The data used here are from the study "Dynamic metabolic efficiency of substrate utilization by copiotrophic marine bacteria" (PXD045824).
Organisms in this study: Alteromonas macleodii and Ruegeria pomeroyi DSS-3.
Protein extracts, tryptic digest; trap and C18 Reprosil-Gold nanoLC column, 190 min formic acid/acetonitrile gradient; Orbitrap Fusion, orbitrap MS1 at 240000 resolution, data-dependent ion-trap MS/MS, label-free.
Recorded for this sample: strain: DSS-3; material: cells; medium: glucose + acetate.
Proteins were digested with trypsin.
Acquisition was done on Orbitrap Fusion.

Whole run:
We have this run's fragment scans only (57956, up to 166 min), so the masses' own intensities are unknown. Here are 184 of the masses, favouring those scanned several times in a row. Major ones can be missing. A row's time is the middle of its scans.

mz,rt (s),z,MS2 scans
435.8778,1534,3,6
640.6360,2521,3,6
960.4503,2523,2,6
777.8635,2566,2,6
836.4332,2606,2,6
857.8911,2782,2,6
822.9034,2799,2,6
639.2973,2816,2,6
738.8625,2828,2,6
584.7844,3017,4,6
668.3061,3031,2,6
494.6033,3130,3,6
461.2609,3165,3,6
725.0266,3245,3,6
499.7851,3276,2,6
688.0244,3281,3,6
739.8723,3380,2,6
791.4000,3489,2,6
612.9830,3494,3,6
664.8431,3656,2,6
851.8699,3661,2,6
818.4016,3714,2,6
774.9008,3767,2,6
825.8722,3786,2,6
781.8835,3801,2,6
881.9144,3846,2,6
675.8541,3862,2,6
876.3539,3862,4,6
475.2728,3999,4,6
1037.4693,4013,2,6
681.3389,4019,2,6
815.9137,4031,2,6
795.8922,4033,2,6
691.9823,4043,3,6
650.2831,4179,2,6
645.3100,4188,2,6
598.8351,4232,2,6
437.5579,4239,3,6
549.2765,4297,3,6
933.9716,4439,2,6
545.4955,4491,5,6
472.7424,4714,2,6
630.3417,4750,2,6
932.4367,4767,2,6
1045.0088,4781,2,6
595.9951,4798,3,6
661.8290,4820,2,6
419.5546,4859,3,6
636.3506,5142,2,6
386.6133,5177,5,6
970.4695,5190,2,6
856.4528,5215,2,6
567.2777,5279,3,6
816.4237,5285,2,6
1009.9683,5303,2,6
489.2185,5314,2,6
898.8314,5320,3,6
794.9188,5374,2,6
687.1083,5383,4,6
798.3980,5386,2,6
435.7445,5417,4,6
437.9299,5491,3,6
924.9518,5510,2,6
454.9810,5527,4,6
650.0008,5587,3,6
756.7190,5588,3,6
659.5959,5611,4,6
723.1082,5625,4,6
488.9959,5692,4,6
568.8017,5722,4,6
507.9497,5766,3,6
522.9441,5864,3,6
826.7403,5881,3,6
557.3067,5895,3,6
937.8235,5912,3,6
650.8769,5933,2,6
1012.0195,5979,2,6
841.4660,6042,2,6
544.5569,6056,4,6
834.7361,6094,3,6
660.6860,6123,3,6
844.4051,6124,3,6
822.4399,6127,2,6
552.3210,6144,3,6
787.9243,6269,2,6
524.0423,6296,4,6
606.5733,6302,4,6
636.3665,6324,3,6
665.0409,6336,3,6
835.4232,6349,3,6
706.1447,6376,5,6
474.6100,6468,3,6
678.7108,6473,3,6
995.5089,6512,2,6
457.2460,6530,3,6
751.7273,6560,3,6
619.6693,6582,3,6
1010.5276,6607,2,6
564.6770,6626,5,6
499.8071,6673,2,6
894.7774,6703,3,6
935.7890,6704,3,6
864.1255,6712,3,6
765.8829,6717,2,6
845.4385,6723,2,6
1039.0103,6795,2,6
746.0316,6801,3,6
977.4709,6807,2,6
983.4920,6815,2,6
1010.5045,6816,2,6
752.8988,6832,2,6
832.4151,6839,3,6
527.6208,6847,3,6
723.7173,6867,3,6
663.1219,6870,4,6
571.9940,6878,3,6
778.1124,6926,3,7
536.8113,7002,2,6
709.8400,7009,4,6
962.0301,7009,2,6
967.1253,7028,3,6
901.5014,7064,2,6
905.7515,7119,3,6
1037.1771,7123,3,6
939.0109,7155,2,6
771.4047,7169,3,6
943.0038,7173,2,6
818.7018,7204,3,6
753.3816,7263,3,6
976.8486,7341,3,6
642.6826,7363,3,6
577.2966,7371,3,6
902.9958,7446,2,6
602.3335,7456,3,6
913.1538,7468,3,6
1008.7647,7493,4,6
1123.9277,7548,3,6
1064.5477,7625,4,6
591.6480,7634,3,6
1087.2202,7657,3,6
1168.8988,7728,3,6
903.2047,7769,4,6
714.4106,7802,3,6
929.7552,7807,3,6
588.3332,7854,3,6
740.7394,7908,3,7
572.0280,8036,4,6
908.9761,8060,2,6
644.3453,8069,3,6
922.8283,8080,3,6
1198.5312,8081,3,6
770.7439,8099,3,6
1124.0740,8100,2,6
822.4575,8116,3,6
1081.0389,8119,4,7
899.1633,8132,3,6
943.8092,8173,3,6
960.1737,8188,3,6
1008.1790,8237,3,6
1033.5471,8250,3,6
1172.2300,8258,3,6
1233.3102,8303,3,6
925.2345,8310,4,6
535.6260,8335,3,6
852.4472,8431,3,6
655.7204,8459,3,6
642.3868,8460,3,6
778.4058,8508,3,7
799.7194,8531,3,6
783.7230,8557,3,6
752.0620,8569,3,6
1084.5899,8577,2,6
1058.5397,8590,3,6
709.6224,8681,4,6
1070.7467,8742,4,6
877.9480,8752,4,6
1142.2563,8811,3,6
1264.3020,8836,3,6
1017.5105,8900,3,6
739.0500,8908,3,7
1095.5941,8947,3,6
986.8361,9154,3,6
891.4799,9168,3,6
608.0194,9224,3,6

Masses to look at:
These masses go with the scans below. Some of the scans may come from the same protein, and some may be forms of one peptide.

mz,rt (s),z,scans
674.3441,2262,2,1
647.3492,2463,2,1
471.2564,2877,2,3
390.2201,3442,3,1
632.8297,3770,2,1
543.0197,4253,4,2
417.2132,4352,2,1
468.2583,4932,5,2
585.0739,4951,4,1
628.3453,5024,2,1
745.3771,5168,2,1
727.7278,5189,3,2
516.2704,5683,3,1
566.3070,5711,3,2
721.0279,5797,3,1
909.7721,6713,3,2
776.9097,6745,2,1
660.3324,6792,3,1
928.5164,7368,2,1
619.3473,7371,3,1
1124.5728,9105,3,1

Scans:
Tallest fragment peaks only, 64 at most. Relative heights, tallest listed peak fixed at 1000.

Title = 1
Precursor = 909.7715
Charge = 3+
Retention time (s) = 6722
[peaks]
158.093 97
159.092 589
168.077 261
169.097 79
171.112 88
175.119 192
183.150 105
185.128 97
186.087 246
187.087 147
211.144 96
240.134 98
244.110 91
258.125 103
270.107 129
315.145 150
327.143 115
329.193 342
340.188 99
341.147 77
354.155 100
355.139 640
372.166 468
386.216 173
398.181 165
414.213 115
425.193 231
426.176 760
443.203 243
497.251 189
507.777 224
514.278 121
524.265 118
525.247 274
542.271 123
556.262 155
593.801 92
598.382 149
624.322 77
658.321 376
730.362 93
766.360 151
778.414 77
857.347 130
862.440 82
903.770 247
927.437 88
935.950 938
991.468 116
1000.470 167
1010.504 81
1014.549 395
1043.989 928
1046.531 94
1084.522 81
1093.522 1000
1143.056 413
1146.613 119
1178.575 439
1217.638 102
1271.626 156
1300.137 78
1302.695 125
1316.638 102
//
Possible peptides:
1) QGWAVVSEPLETDEGDWTELRPGR 99%
Peak annotations: 158.093: a2, 159.092: immonium W, 168.077: b2-18, 171.112: internal AV, 175.119: y1, 183.150: internal PL-28, 186.087: b2, 211.144: internal PL, 244.110: internal GW, 258.125: internal WA, 315.145: internal GWA, 329.193: y3, 340.188: internal EPL, 354.155: b3-18, 355.139: b3-17, 372.166: b3, 414.213: internal GWAV, 425.193: b4-18, 426.176: b4-17, 443.203: b4, 507.777: y8^2+, 514.278: a5, 524.265: b5-18, 525.247: b5-17, 542.271: b5, 556.262: internal PLETD, 593.801: y10^2+, 598.382: y5, 658.321: y11^2+, 766.360: y13^2+, 903.770: p-18^3+, 927.437: y16-17^2+, 935.950: y16^2+, 991.468: y17-18^2+, 1000.470: y17^2+, 1014.549: y8, 1043.989: y18^2+, 1084.522: y19-18^2+, 1093.522: y19^2+, 1143.056: y20^2+, 1178.575: y21^2+, 1271.626: y22^2+, 1300.137: y23^2+

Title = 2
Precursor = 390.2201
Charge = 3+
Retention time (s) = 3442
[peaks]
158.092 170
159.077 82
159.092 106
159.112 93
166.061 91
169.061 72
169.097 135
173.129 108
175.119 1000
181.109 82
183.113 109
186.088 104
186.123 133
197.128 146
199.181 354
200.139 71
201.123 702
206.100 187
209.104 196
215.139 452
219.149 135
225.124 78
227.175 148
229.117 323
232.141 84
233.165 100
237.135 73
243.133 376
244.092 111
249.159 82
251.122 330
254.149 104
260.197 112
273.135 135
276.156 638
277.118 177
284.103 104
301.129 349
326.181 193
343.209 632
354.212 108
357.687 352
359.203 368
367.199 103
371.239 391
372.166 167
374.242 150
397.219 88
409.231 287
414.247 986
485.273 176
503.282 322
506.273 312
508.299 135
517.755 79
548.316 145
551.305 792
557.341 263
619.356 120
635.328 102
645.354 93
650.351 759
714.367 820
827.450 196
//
Possible peptides:
1) VELIYHAPAR 99%
Peak annotations: 158.092: y1-17, 169.097: internal AP, 175.119: y1, 181.109: internal HA-28, 199.181: internal LI-28, 201.123: a2, 209.104: internal HA, 215.139: internal EL-28, 225.124: internal EL-18, 227.175: internal LI, 229.117: b2, 243.133: internal EL, 273.135: internal YH-28, 276.156: y5^2+, 301.129: internal YH, 326.181: y3-17, 343.209: y3, 357.687: y6^2+, 372.166: internal YHA, 397.219: y4-17, 414.247: y4, 551.305: y5, 714.367: y6, 827.450: y7

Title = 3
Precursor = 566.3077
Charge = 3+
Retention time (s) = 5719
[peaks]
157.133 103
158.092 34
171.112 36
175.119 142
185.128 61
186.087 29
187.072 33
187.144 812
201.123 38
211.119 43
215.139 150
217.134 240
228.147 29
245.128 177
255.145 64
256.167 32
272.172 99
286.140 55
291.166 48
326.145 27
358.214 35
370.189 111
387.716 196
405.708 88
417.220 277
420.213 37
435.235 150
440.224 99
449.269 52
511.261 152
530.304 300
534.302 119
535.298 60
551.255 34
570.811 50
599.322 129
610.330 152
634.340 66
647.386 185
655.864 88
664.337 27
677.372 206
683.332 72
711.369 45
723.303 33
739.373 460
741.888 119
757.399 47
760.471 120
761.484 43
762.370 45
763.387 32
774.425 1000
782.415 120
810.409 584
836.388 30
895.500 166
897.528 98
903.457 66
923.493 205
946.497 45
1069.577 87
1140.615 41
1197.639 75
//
Possible peptides:
1) ARPDAVEALPFLGQGR 99%
Peak annotations: 157.133: internal AL-28, 158.092: y1-17, 171.112: internal AV, 175.119: y1, 185.128: internal AL, 186.087: internal GQ, 187.072: internal DA, 211.119: b2-17, 217.134: internal PF-28, 228.147: b2, 245.128: internal PF, 286.140: internal DAV, 358.214: internal LPF, 370.189: b7^2+, 387.716: y7^2+, 405.708: b8^2+, 417.220: y4, 440.224: b4, 511.261: b5, 530.304: y5, 535.298: y10-18^2+, 610.330: b6, 677.372: y6, 739.373: b7, 757.399: y7-17, 774.425: y7, 782.415: a8, 810.409: b8, 895.500: a9, 923.493: b9, 1069.577: y10-18
Likely interfering peptide: TLGDLGAGDHLLVYPR (3+), giving 215.139: b2, 272.172: y2, 435.235: y3, 534.302: y4, 647.386: y5, 760.471: y6, 897.528: y7, 1140.615: y10, 1197.639: y11

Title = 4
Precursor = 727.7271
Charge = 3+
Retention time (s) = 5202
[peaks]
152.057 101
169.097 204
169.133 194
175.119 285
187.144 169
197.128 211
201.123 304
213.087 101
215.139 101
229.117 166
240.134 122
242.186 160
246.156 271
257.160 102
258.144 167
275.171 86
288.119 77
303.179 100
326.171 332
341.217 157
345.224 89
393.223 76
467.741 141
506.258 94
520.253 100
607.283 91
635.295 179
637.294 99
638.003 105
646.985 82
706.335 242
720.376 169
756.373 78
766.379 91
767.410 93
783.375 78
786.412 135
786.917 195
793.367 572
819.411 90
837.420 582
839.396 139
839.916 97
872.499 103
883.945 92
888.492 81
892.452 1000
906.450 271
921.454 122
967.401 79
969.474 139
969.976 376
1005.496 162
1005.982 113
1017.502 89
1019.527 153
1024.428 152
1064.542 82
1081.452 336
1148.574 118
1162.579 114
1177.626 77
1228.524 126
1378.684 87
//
Possible peptides:
1) VGLKPDVADRLPAELSGGMQK 90%
Peak annotations: 242.186: a3, 257.160: y2-18, 258.144: y2-17, 275.171: y2, 520.253: y5, 607.283: y6, 638.003: y18^3+, 720.376: y7, 786.412: y15^2+, 786.917: y15^2+ 13C, 883.945: y17-17^2+, 888.492: b18^2+, 892.452: y17^2+, 1017.502: y10

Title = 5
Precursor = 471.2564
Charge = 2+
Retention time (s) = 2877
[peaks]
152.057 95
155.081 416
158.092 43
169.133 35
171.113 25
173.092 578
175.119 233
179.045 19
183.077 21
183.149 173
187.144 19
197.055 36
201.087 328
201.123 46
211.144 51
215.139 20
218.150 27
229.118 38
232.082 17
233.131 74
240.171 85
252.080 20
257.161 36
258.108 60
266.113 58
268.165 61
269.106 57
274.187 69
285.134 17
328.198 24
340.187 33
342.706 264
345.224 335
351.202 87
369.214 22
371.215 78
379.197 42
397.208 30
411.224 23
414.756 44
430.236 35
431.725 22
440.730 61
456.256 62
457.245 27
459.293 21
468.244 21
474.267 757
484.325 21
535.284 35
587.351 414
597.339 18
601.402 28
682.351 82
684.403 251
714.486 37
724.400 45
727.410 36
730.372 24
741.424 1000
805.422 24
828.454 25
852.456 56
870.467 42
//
Possible peptides:
1) AEGPIEAVR 99%
Peak annotations: 155.081: internal GP, 158.092: y1-17, 171.113: internal AV, 173.092: a2, 175.119: y1, 183.077: b2-18, 183.149: internal PI-28, 201.087: b2, 211.144: internal PI, 257.161: y2-17, 258.108: b3, 268.165: internal GPI, 274.187: y2, 328.198: y3-17, 340.187: internal PIE, 342.706: y6^2+, 345.224: y3, 371.215: y7^2+, 397.208: internal EGPI, 411.224: internal PIEA, 456.256: y4-18, 457.245: y4-17, 468.244: b5, 474.267: y4, 587.351: y5, 684.403: y6, 724.400: y7-17, 741.424: y7, 852.456: y8-18, 870.467: y8

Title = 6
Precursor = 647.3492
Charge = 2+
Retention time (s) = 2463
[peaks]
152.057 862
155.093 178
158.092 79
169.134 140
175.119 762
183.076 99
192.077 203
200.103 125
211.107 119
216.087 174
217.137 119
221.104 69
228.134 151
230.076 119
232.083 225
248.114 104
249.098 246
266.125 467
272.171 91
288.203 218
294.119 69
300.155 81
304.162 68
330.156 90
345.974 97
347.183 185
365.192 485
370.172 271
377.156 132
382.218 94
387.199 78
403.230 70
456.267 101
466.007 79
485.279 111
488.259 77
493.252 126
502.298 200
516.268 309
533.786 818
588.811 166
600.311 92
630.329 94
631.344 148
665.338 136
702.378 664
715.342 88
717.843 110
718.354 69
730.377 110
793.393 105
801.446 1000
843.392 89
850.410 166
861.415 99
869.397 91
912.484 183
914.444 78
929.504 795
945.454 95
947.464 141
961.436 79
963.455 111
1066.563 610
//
Possible peptides:
1) VQHQVAEVVER 99%
Peak annotations: 158.092: y1-17, 175.119: y1, 211.107: b2-17, 228.134: b2, 266.125: internal QH, 300.155: internal VAE, 304.162: y2, 347.183: b3-18, 365.192: b3, 403.230: y3, 493.252: b4, 502.298: y4, 533.786: y9^2+, 588.811: y10-18^2+, 631.344: y5, 702.378: y6, 801.446: y7, 912.484: y8-17, 929.504: y8, 1066.563: y9

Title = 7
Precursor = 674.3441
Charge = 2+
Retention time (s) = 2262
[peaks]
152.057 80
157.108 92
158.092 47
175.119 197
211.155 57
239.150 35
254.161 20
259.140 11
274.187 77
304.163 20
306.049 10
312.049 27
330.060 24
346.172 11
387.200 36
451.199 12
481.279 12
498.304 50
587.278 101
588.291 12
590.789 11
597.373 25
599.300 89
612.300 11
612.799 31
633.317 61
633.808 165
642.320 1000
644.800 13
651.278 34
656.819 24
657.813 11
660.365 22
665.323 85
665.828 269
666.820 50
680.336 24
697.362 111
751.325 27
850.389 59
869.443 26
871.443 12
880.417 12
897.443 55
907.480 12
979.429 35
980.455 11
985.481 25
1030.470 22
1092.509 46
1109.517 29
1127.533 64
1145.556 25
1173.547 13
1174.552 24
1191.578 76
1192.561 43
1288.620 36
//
Possible peptides:
1) RVIEVGC(cam)GNSTR 99%
Peak annotations: 157.108: y1-18, 158.092: y1-17, 175.119: y1, 239.150: b2-17, 259.140: y2-17, 346.172: y3-17, 481.279: b4-17, 498.304: b4, 587.278: b11^2+, 597.373: b5, 665.828: p-17^2+, 751.325: y7, 850.389: y8, 871.443: b8, 979.429: y9, 985.481: b9, 1092.509: y10, 1173.547: b11, 1174.552: y11-17, 1191.578: y11
Likely interfering peptide: RPAGISDAEM(ox)ER (2+), giving 254.161: b2, 304.163: y2, 451.199: y3, 651.278: y5, 697.362: b7, 897.443: b9

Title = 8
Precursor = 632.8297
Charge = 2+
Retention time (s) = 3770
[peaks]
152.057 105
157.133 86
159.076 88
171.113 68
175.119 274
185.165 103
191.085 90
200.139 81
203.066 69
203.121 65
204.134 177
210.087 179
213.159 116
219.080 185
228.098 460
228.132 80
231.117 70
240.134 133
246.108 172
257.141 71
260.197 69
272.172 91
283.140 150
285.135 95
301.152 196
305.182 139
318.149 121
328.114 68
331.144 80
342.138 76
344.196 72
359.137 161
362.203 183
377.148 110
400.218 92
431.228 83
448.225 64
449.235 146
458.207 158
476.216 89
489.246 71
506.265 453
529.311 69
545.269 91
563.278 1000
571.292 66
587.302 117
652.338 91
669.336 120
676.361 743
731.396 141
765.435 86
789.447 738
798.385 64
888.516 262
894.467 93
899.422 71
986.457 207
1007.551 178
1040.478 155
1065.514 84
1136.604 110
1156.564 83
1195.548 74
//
Possible peptides:
1) GTSMVIIGGSGTGK 99%
Peak annotations: 159.076: b2, 171.113: internal IG, 185.165: internal VI-28, 191.085: internal SM-28, 203.121: internal MV-28, 204.134: y2, 213.159: internal VI, 219.080: internal SM, 228.098: b3-18, 228.132: internal IGG, 231.117: internal MV, 246.108: b3, 305.182: y3, 318.149: internal SMV, 344.196: y4-18, 359.137: b4-18, 362.203: y4, 377.148: b4, 431.228: y5-18, 448.225: a5, 449.235: y5, 458.207: b5-18, 476.216: b5, 545.269: y7-18, 563.278: y7, 571.292: b6-18, 676.361: y8, 789.447: y9, 888.516: y10

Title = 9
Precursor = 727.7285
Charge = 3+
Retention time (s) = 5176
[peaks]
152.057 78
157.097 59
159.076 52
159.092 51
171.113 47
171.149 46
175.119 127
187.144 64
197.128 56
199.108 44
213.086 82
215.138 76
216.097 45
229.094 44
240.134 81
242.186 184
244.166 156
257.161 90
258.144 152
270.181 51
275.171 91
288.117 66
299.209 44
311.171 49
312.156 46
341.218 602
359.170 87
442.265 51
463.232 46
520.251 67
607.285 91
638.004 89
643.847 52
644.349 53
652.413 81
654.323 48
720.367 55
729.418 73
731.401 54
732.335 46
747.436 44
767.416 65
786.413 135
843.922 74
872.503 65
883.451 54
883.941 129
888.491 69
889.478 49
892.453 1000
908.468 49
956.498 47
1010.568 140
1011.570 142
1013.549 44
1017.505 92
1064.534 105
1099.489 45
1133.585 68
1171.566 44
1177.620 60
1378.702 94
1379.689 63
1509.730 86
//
The same precursor as scan 4 and at about the same time. The peaks in common include scan 4's y2, y5, y6, y7, y10, y15^2+, y17^2+ and y18^3+.
Possible peptides:
1) VGLKPDVADRLPAELSGGMQK 99%
Peak annotations: 157.097: b2, 171.113: internal GL, 213.086: internal PD, 242.186: a3, 257.161: y2-18, 258.144: y2-17, 270.181: b3, 275.171: y2, 299.209: internal GLK, 312.156: internal PDV, 463.232: y4, 520.251: y5, 607.285: y6, 638.004: y18^3+, 643.847: y12^2+, 644.349: y12^2+ 13C, 654.323: internal PDVADR, 720.367: y7, 731.401: b14^2+, 786.413: y15^2+, 843.922: y16^2+, 883.451: y17-18^2+, 883.941: y17-17^2+, 888.491: b18^2+, 892.453: y17^2+, 956.498: y18^2+, 1017.505: y10

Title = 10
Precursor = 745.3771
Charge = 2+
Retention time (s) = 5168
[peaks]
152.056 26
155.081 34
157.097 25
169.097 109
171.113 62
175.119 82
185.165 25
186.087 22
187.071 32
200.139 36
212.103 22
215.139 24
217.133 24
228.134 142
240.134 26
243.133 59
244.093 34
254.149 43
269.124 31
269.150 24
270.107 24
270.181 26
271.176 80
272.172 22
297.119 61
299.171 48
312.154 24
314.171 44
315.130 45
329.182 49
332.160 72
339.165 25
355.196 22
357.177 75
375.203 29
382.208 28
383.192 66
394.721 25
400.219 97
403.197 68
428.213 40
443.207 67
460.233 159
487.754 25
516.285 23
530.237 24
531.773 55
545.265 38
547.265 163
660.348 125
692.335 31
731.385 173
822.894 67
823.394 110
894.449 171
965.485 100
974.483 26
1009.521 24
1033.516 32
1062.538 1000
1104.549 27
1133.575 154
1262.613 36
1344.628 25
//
Possible peptides:
1) GGLEAPAYALSPGMR 99%
Peak annotations: 155.081: internal PG, 169.097: internal AP, 171.113: internal GL, 175.119: y1, 200.139: a3, 215.139: internal LE-28, 228.134: b3, 240.134: internal APA, 243.133: internal LE, 314.171: internal LEA, 329.182: a4, 332.160: internal PAY, 339.165: b4-18, 355.196: internal LSPG, 357.177: b4, 400.219: a5, 403.197: internal APAY, 428.213: b5, 443.207: y4-17, 460.233: y4, 530.237: y5-17, 531.773: y10^2+, 547.265: y5, 660.348: y6, 731.385: y7, 894.449: y8, 965.485: y9, 1062.538: y10, 1133.575: y11, 1262.613: y12

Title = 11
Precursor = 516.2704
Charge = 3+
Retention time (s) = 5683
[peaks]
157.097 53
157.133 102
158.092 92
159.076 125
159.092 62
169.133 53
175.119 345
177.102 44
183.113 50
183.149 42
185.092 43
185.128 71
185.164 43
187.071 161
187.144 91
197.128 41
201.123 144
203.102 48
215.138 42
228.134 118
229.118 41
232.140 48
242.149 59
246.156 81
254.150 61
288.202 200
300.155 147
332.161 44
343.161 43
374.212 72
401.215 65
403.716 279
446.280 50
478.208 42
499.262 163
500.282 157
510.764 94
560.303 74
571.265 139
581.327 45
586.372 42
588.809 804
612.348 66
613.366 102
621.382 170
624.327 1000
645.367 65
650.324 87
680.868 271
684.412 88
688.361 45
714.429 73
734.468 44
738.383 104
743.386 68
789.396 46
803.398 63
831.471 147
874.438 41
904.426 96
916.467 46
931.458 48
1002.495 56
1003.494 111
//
Possible peptides:
1) ADIAGVVDRFEQAR 99%
Peak annotations: 157.097: internal GV, 157.133: internal IA-28, 158.092: y1-17, 159.076: a2, 175.119: y1, 185.128: internal IA, 187.071: b2, 201.123: internal DI-28, 228.134: internal AGV, 229.118: internal DI, 242.149: internal IAG, 246.156: y2, 300.155: b3, 374.212: y3, 403.716: y6^2+, 510.764: y8^2+, 560.303: y9^2+, 588.809: y10^2+, 624.327: y11^2+, 650.324: y5, 680.868: y12^2+, 738.383: y13^2+, 789.396: y6-17, 904.426: y7-17, 1003.494: y8-17
Likely interfering peptide: RLNDIMVENGGMIPLVHR (4+), giving 499.262: b4, 612.348: b5, 621.382: y5, 734.468: y6, 743.386: b6

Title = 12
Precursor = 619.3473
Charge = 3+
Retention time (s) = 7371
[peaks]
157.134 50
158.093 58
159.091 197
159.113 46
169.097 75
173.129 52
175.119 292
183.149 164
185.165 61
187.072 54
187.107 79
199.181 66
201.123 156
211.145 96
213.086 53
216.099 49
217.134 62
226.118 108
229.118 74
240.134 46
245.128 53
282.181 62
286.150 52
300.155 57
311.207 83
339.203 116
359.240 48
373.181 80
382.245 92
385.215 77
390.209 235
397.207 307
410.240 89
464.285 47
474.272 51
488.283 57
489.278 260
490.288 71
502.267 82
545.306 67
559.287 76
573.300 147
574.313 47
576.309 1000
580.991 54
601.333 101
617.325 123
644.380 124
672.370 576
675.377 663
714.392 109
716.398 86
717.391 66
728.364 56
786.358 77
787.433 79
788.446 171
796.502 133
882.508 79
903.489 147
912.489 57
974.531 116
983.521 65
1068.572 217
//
Possible peptides:
1) APAGIYVPLADIVSVSQR 99%
Peak annotations: 158.093: y1-17, 159.113: internal VS-28, 169.097: b2, 175.119: y1, 183.149: internal PL-28, 187.072: internal AD, 187.107: internal VS, 201.123: internal DI-28, 211.145: internal PL, 216.099: internal SQ, 226.118: internal PAG, 229.118: internal DI, 240.134: b3, 282.181: internal PLA, 286.150: y2-17, 300.155: internal LAD, 339.203: internal PAGI, 373.181: y3-17, 382.245: a5, 390.209: y3, 397.207: internal PLAD, 410.240: b5, 489.278: y4, 502.267: internal PAGIY, 545.306: a6, 559.287: y5-17, 573.300: b6, 576.309: y5, 601.333: internal PAGIYV, 644.380: a7, 672.370: b7, 675.377: y6, 882.508: b9, 903.489: y8, 974.531: y9, 1068.572: b11
Likely interfering peptide: MSMNPFDEIAVEEAIR (3+), giving 359.240: y3, 488.283: y4, 617.325: y5, 716.398: y6, 787.433: y7

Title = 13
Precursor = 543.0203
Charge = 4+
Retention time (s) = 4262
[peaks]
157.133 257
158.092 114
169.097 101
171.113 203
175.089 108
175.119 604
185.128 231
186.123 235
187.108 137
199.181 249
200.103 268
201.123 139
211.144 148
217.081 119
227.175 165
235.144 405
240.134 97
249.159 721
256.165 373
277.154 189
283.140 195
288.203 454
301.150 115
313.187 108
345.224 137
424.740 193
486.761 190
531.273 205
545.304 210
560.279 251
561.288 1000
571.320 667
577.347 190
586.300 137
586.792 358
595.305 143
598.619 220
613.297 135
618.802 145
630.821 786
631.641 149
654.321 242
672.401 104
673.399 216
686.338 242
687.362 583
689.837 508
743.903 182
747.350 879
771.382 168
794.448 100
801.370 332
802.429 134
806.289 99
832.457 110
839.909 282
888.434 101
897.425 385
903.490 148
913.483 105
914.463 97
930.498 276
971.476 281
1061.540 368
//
Possible peptides:
1) IYVDGKDAADTGDRDAFLAR 99%
Peak annotations: 158.092: y1-17, 175.119: y1, 249.159: a2, 277.154: b2, 301.150: internal DGK, 424.740: y7^2+, 560.279: y16^3+, 561.288: y10^2+, 577.347: y5, 598.619: y17^3+, 618.802: y11^2+, 631.641: y18^3+, 654.321: y12^2+, 689.837: y13^2+, 747.350: y14^2+, 839.909: y16^2+, 897.425: y17^2+

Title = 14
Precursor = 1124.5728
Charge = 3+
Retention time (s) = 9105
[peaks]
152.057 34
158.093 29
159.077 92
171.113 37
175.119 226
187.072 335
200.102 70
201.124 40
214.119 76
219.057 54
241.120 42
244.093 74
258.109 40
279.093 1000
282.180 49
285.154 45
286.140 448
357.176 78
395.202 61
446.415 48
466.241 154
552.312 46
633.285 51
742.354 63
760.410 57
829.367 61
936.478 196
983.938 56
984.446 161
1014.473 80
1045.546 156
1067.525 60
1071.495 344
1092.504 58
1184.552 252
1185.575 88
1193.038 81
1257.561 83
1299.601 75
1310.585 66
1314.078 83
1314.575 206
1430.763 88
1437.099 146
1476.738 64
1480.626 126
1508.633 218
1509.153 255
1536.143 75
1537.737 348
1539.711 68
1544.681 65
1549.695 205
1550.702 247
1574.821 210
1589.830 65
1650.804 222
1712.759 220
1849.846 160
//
Possible peptides: not identified
A peptide near this m/z would explain some peaks: DAVAGSNMNEGGSYGIHYSYDLGGGASFEAGYR (3+), giving 175.119: y1, 187.072: b2, 286.140: b3, 357.176: b4, 395.202: y3, 466.241: y4, 742.354: y6, 1299.601: y13, 1549.695: y15, 1712.759: y16

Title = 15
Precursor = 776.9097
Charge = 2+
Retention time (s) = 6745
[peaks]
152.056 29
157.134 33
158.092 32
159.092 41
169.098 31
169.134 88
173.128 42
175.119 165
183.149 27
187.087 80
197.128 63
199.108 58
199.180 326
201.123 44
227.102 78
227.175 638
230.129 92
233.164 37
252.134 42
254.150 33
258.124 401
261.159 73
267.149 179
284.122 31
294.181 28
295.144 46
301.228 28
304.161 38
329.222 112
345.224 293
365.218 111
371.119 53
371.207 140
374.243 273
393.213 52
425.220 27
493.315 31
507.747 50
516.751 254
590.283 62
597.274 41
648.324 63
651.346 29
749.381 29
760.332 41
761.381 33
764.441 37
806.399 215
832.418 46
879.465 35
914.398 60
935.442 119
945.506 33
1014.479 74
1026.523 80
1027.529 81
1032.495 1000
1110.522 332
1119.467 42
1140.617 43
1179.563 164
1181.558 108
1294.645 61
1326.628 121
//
Possible peptides:
1) LLFFPEGTSTDGLR 90%
Peak annotations: 158.092: y1-17, 175.119: y1, 199.108: internal PE-28, 199.180: a2, 227.102: internal PE, 227.175: b2, 233.164: internal LF-28, 261.159: internal LF, 267.149: internal FF-28, 284.122: internal PEG, 295.144: internal FF, 345.224: y3, 374.243: b3, 507.747: y10-18^2+, 516.751: y10^2+, 590.283: y11^2+, 648.324: y6, 749.381: y7, 806.399: y8, 935.442: y9, 1014.479: y10-18, 1032.495: y10, 1179.563: y11, 1326.628: y12
Likely interfering peptide: AWLAPVFEQYGDR (2+), giving 258.124: b2, 371.207: b3, 914.398: y7, 1110.522: y9, 1181.558: y10, 1294.645: y11

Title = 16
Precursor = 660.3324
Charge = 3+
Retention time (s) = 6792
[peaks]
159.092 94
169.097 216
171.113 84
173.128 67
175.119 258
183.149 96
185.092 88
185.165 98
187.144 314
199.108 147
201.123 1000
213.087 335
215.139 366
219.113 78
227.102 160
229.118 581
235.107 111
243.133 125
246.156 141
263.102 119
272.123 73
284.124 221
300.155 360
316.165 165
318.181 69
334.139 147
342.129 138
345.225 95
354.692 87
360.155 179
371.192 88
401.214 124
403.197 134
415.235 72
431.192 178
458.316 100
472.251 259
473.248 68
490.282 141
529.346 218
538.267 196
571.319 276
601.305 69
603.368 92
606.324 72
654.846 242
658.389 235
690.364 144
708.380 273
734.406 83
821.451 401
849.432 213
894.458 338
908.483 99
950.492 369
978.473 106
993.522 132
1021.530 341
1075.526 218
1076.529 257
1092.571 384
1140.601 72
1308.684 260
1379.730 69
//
Possible peptides: unknown
A peptide near this m/z would explain some peaks: APDFAVAPAFVWHVAPER (3+), giving 169.097: b2, 175.119: y1, 284.124: b3, 401.214: y3, 431.192: b4, 472.251: y4, 571.319: y5, 708.380: y6, 894.458: y7, 993.522: y8, 1140.601: y9, 1308.684: y11, 1379.730: y12

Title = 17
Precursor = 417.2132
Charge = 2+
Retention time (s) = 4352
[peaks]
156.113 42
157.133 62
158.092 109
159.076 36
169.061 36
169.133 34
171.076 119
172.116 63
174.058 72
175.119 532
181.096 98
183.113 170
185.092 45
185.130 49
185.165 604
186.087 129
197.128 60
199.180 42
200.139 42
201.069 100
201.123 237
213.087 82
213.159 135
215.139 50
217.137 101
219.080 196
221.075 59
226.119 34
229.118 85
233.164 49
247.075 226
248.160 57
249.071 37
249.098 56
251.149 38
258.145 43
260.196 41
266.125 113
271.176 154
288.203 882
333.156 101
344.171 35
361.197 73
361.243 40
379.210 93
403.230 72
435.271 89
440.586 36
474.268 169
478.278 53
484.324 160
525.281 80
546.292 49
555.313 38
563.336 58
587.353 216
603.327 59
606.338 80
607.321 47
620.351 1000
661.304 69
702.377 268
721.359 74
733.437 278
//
Possible peptides:
1) MDIADLR 98%
Peak annotations: 158.092: y1-17, 175.119: y1, 219.080: a2, 247.075: b2, 271.176: y2-17, 288.203: y2, 403.230: y3, 474.268: y4, 587.353: y5, 702.377: y6

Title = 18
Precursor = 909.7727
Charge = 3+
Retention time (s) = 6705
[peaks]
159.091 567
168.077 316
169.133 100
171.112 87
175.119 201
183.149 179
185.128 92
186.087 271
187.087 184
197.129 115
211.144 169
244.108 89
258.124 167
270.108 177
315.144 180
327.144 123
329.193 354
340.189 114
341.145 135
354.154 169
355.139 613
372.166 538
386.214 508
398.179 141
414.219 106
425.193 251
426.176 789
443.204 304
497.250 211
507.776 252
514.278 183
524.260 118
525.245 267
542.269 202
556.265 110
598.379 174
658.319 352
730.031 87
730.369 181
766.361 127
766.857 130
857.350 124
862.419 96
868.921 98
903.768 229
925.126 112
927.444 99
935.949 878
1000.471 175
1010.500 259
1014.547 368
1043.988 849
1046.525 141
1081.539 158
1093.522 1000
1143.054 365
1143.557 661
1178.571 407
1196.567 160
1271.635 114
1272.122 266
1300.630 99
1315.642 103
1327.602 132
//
Same precursor as scan 1 and at about the same time. The peaks in common include scan 1's y11^2+, y13^2+, y16^2+, y17^2+, y18^2+, y19^2+, y20^2+ and y21^2+.
Possible peptides:
1) QGWAVVSEPLETDEGDWTELRPGR 99%
Peak annotations: 159.091: immonium W, 168.077: b2-18, 171.112: internal AV, 175.119: y1, 183.149: internal PL-28, 186.087: b2, 211.144: internal PL, 244.108: internal GW, 258.124: internal WA, 315.144: internal GWA, 329.193: y3, 340.189: internal EPL, 354.154: b3-18, 355.139: b3-17, 372.166: b3, 425.193: b4-18, 426.176: b4-17, 443.204: b4, 507.776: y8^2+, 514.278: a5, 524.260: b5-18, 525.245: b5-17, 542.269: b5, 556.265: internal PLETD, 598.379: y5, 658.319: y11^2+, 766.361: y13^2+, 766.857: y13^2+ 13C, 903.768: p-18^3+, 927.444: y16-17^2+, 935.949: y16^2+, 1000.471: y17^2+, 1014.547: y8, 1043.988: y18^2+, 1093.522: y19^2+, 1143.054: y20^2+, 1143.557: y20^2+ 13C, 1178.571: y21^2+, 1315.642: y11

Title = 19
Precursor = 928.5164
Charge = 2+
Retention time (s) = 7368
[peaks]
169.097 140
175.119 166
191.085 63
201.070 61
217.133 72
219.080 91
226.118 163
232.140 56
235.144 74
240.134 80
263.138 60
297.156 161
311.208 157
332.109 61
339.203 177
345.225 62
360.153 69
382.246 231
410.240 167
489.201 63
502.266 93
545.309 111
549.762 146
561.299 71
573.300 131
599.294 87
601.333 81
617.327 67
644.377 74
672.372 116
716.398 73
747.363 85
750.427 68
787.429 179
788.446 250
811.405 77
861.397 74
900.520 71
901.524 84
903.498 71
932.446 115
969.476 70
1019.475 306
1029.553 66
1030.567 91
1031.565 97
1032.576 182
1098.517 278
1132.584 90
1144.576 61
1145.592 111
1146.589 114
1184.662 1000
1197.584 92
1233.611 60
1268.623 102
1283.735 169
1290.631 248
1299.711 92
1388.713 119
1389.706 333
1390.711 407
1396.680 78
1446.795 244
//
The same neutral mass as scan 12, at another charge and at about the same time. Shared peaks include scan 12's b2, b3, b5, b6, b7, y1 and y8.
Possible peptides:
1) APAGIYVPLADIVSVSQR 90%
Peak annotations: 169.097: b2, 175.119: y1, 226.118: internal PAG, 240.134: b3, 297.156: b4, 339.203: internal PAGI, 382.246: a5, 410.240: b5, 502.266: internal PAGIY, 545.309: a6, 573.300: b6, 601.333: internal PAGIYV, 644.377: a7, 672.372: b7, 903.498: y8, 1184.662: y11, 1283.735: y12, 1446.795: y13
Likely interfering peptide: AASRPVNDSAEVAQVGTISANGESEIGR (3+), giving 232.140: y2, 345.225: y3, 561.299: y5, 747.363: y7, 811.405: b8, 932.446: y9, 969.476: b10, 1019.475: y10, 1098.517: b11, 1197.584: b12, 1233.611: y12, 1268.623: b13, 1290.631: y13, 1389.706: y14, 1396.680: b14

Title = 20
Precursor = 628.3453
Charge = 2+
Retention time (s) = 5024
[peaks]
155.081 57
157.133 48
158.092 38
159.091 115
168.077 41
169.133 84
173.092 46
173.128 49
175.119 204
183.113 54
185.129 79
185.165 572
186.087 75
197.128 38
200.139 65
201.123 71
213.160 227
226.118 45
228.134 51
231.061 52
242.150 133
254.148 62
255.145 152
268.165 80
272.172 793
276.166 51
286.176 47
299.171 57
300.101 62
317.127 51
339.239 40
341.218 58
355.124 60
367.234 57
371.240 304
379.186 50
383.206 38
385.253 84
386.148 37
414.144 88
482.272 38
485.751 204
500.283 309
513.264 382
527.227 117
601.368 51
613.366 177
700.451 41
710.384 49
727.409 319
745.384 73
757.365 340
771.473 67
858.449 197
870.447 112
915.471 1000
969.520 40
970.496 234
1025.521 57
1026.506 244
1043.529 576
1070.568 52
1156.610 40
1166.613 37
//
Possible peptides:
1) VLQGMNLEVPR 99%
Peak annotations: 158.092: y1-17, 169.133: internal VP-28, 175.119: y1, 185.165: a2, 186.087: internal QG, 197.128: internal VP, 200.139: internal NL-28, 213.160: b2, 228.134: internal NL, 242.150: internal LQ, 255.145: y2-17, 272.172: y2, 299.171: internal LQG, 317.127: internal QGM, 341.218: b3, 371.240: y3, 482.272: y4-18, 500.283: y4, 513.264: y9-18^2+, 613.366: y5, 710.384: y6-17, 727.409: y6, 858.449: y7, 915.471: y8, 1025.521: y9-18, 1026.506: y9-17, 1043.529: y9, 1156.610: y10
Likely interfering peptide: IATVLPC(cam)DLPR (2+), giving 185.129: b2, 286.176: b3, 385.253: y3, 757.365: y6, 870.447: y7, 969.520: y8, 1070.568: y9

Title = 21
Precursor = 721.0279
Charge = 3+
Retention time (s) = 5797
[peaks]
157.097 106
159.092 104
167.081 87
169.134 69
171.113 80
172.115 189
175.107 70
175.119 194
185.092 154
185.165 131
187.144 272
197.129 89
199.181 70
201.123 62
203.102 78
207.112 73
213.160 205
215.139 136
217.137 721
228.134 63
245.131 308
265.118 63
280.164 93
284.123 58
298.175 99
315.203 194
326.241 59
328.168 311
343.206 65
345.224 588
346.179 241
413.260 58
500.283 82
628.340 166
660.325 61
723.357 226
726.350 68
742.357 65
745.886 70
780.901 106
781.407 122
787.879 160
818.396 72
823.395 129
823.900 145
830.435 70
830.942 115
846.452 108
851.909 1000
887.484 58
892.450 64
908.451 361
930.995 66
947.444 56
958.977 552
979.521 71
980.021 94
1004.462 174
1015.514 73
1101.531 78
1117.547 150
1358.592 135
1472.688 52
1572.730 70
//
Possible peptides:
1) MLTIGAEGAAERDFAPADLGR 99%
Peak annotations: 171.113: internal IG, 175.119: y1, 187.144: internal LT-28, 197.129: internal LT-18, 215.139: internal LT, 217.137: a2, 245.131: b2, 284.123: internal PAD, 328.168: b3-18, 345.224: y3, 346.179: b3, 628.340: y6, 723.357: y14^2+, 787.879: y15^2+, 823.395: y16^2+, 823.900: y16^2+ 13C, 846.452: y8, 851.909: y17^2+, 908.451: y18^2+, 958.977: y19^2+, 1015.514: y20^2+

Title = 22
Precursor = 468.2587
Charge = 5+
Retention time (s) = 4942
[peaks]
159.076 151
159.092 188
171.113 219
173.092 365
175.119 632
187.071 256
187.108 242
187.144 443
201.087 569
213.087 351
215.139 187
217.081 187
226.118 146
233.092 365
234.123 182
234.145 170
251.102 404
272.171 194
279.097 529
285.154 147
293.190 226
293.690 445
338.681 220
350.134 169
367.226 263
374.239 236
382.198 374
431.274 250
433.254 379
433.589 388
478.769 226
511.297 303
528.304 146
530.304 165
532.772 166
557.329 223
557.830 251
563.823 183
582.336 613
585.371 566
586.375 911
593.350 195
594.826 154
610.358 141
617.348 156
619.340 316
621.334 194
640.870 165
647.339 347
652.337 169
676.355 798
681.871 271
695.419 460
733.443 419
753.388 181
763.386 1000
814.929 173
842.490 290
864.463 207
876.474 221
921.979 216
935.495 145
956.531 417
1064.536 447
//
Compared with scan 9, the neutral mass is about 156.09 Da heavier. Moved by the same mass: that scan's y2 to 431.274 (y3 here), y4 to 619.340 (y5 here), y5 to 676.355 (y6 here), y6 to 763.386 (y7 here), y7 to 876.474 (y8 here).
Possible peptides:
1) VGLKPDVADRLPAELSGGMQKR 90%
Peak annotations: 175.119: y1, 338.681: y6^2+, 382.198: y7^2+, 431.274: y3, 610.358: b6, 619.340: y5, 647.339: y18^3+, 676.355: y6, 763.386: y7, 814.929: y15^2+, 864.463: y16^2+, 876.474: y8, 921.979: y17^2+

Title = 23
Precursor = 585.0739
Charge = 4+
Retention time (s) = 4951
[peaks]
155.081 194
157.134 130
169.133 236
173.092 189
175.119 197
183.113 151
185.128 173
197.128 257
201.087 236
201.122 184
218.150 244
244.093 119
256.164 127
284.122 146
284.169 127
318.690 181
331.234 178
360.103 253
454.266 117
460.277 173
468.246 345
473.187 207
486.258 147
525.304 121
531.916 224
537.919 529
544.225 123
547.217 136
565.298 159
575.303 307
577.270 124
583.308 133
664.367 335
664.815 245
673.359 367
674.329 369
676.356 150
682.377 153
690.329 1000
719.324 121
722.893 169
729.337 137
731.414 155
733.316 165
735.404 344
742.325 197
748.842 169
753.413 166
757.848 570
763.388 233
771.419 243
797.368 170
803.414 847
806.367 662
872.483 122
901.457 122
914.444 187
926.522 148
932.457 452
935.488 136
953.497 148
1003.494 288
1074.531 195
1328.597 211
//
Same neutral mass as scan 22, at another charge and at about the same time. Shared peaks include scan 22's y1, y6 and y7.
Possible peptides:
1) VGLKPDVADRLPAELSGGMQKR 60%
Peak annotations: 175.119: y1, 676.356: y6, 722.893: b14-17^2+, 731.414: b14^2+, 763.388: y7
Likely interfering peptide: EVKEPVAAEIDDELAK (3+), giving 218.150: y2, 331.234: y3, 460.277: y4, 486.258: b4, 575.303: y5, 583.308: b5, 682.377: b6, 690.329: y6, 753.413: b7, 803.414: y7, 932.457: y8, 953.497: b9, 1003.494: y9, 1074.531: y10

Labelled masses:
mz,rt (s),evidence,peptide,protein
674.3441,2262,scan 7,RVIEVGC(cam)GNSTR,Methyltransferase domain-containing protein (Q5LRC1)
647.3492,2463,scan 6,VQHQVAEVVER,"Transporter, AcrB/AcrD/AcrF family (Q5LX87)"
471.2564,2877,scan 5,AEGPIEAVR,"ABC transporter, ATP-binding protein (Q5LQ24)"
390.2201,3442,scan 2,VELIYHAPAR,"Acyltransferase, putative (Q5LRZ1)"
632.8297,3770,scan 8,GTSMVIIGGSGTGK,"ABC transporter, ATP-binding protein (Q5LQ24)"
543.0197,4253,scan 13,IYVDGKDAADTGDRDAFLAR,"ABC transporter, ATP-binding protein (Q5LQ24)"
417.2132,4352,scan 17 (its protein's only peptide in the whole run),MDIADLR,"Transcriptional regulator, LysR family (Q5LKQ5) (rests on one peptide)"
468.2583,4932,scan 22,VGLKPDVADRLPAELSGGMQKR,"ABC transporter, ATP-binding protein (Q5LQ24)"
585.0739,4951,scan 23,VGLKPDVADRLPAELSGGMQKR (uncertain),"ABC transporter, ATP-binding protein (Q5LQ24), if the peptide is right"
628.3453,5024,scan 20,VLQGMNLEVPR,"ABC transporter, ATP-binding protein (Q5LQ24)"
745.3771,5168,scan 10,GGLEAPAYALSPGMR,Methyltransferase domain-containing protein (Q5LRC1)
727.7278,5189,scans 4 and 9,VGLKPDVADRLPAELSGGMQK,"ABC transporter, ATP-binding protein (Q5LQ24)"
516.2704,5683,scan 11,ADIAGVVDRFEQAR,Methyltransferase domain-containing protein (Q5LRC1)
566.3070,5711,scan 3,ARPDAVEALPFLGQGR,Methyltransferase domain-containing protein (Q5LRC1)
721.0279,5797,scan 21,MLTIGAEGAAERDFAPADLGR,Glutamine amidotransferases class-II domain protein (Q5LRU5)
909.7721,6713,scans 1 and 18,QGWAVVSEPLETDEGDWTELRPGR,Glutamine amidotransferases class-II domain protein (Q5LRU5)
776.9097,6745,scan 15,LLFFPEGTSTDGLR,"Acyltransferase, putative (Q5LRZ1)"
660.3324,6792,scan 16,not assigned,-
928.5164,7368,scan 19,APAGIYVPLADIVSVSQR,"Transporter, AcrB/AcrD/AcrF family (Q5LX87)"
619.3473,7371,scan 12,APAGIYVPLADIVSVSQR,"Transporter, AcrB/AcrD/AcrF family (Q5LX87)"
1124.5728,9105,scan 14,not assigned,-

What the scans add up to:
- Scans 1, 18 and 21: 2 peptides of Glutamine amidotransferases class-II domain protein (SPO2029, Q5LRU5). These scans cover residues 218-262 of its 264 residues.
- Scans 2 and 15: 2 peptides of Acyltransferase, putative (SPO1979, Q5LRZ1). These scans cover residues 161-174 and 239-248 of its 277 residues.
- Scans 3, 7, 10 and 11: 4 peptides of Methyltransferase domain-containing protein (SPO2208, Q5LRC1). These scans cover residues 40-54, 111-122, 146-159 and 257-272 of its 281 residues.
- Scans 4, 5, 8, 9, 13, 20 and 22: 6 peptides of ABC transporter, ATP-binding protein (SPO2672, Q5LQ24). These scans cover residues 16-40, 58-77, 124-145 and 241-249 of its 249 residues. Scan 23 may belong here too.
- Scans 6, 12 and 19: 2 peptides of Transporter, AcrB/AcrD/AcrF family (SPO0293, Q5LX87). These scans cover residues 298-308 and 793-810 of its 1133 residues.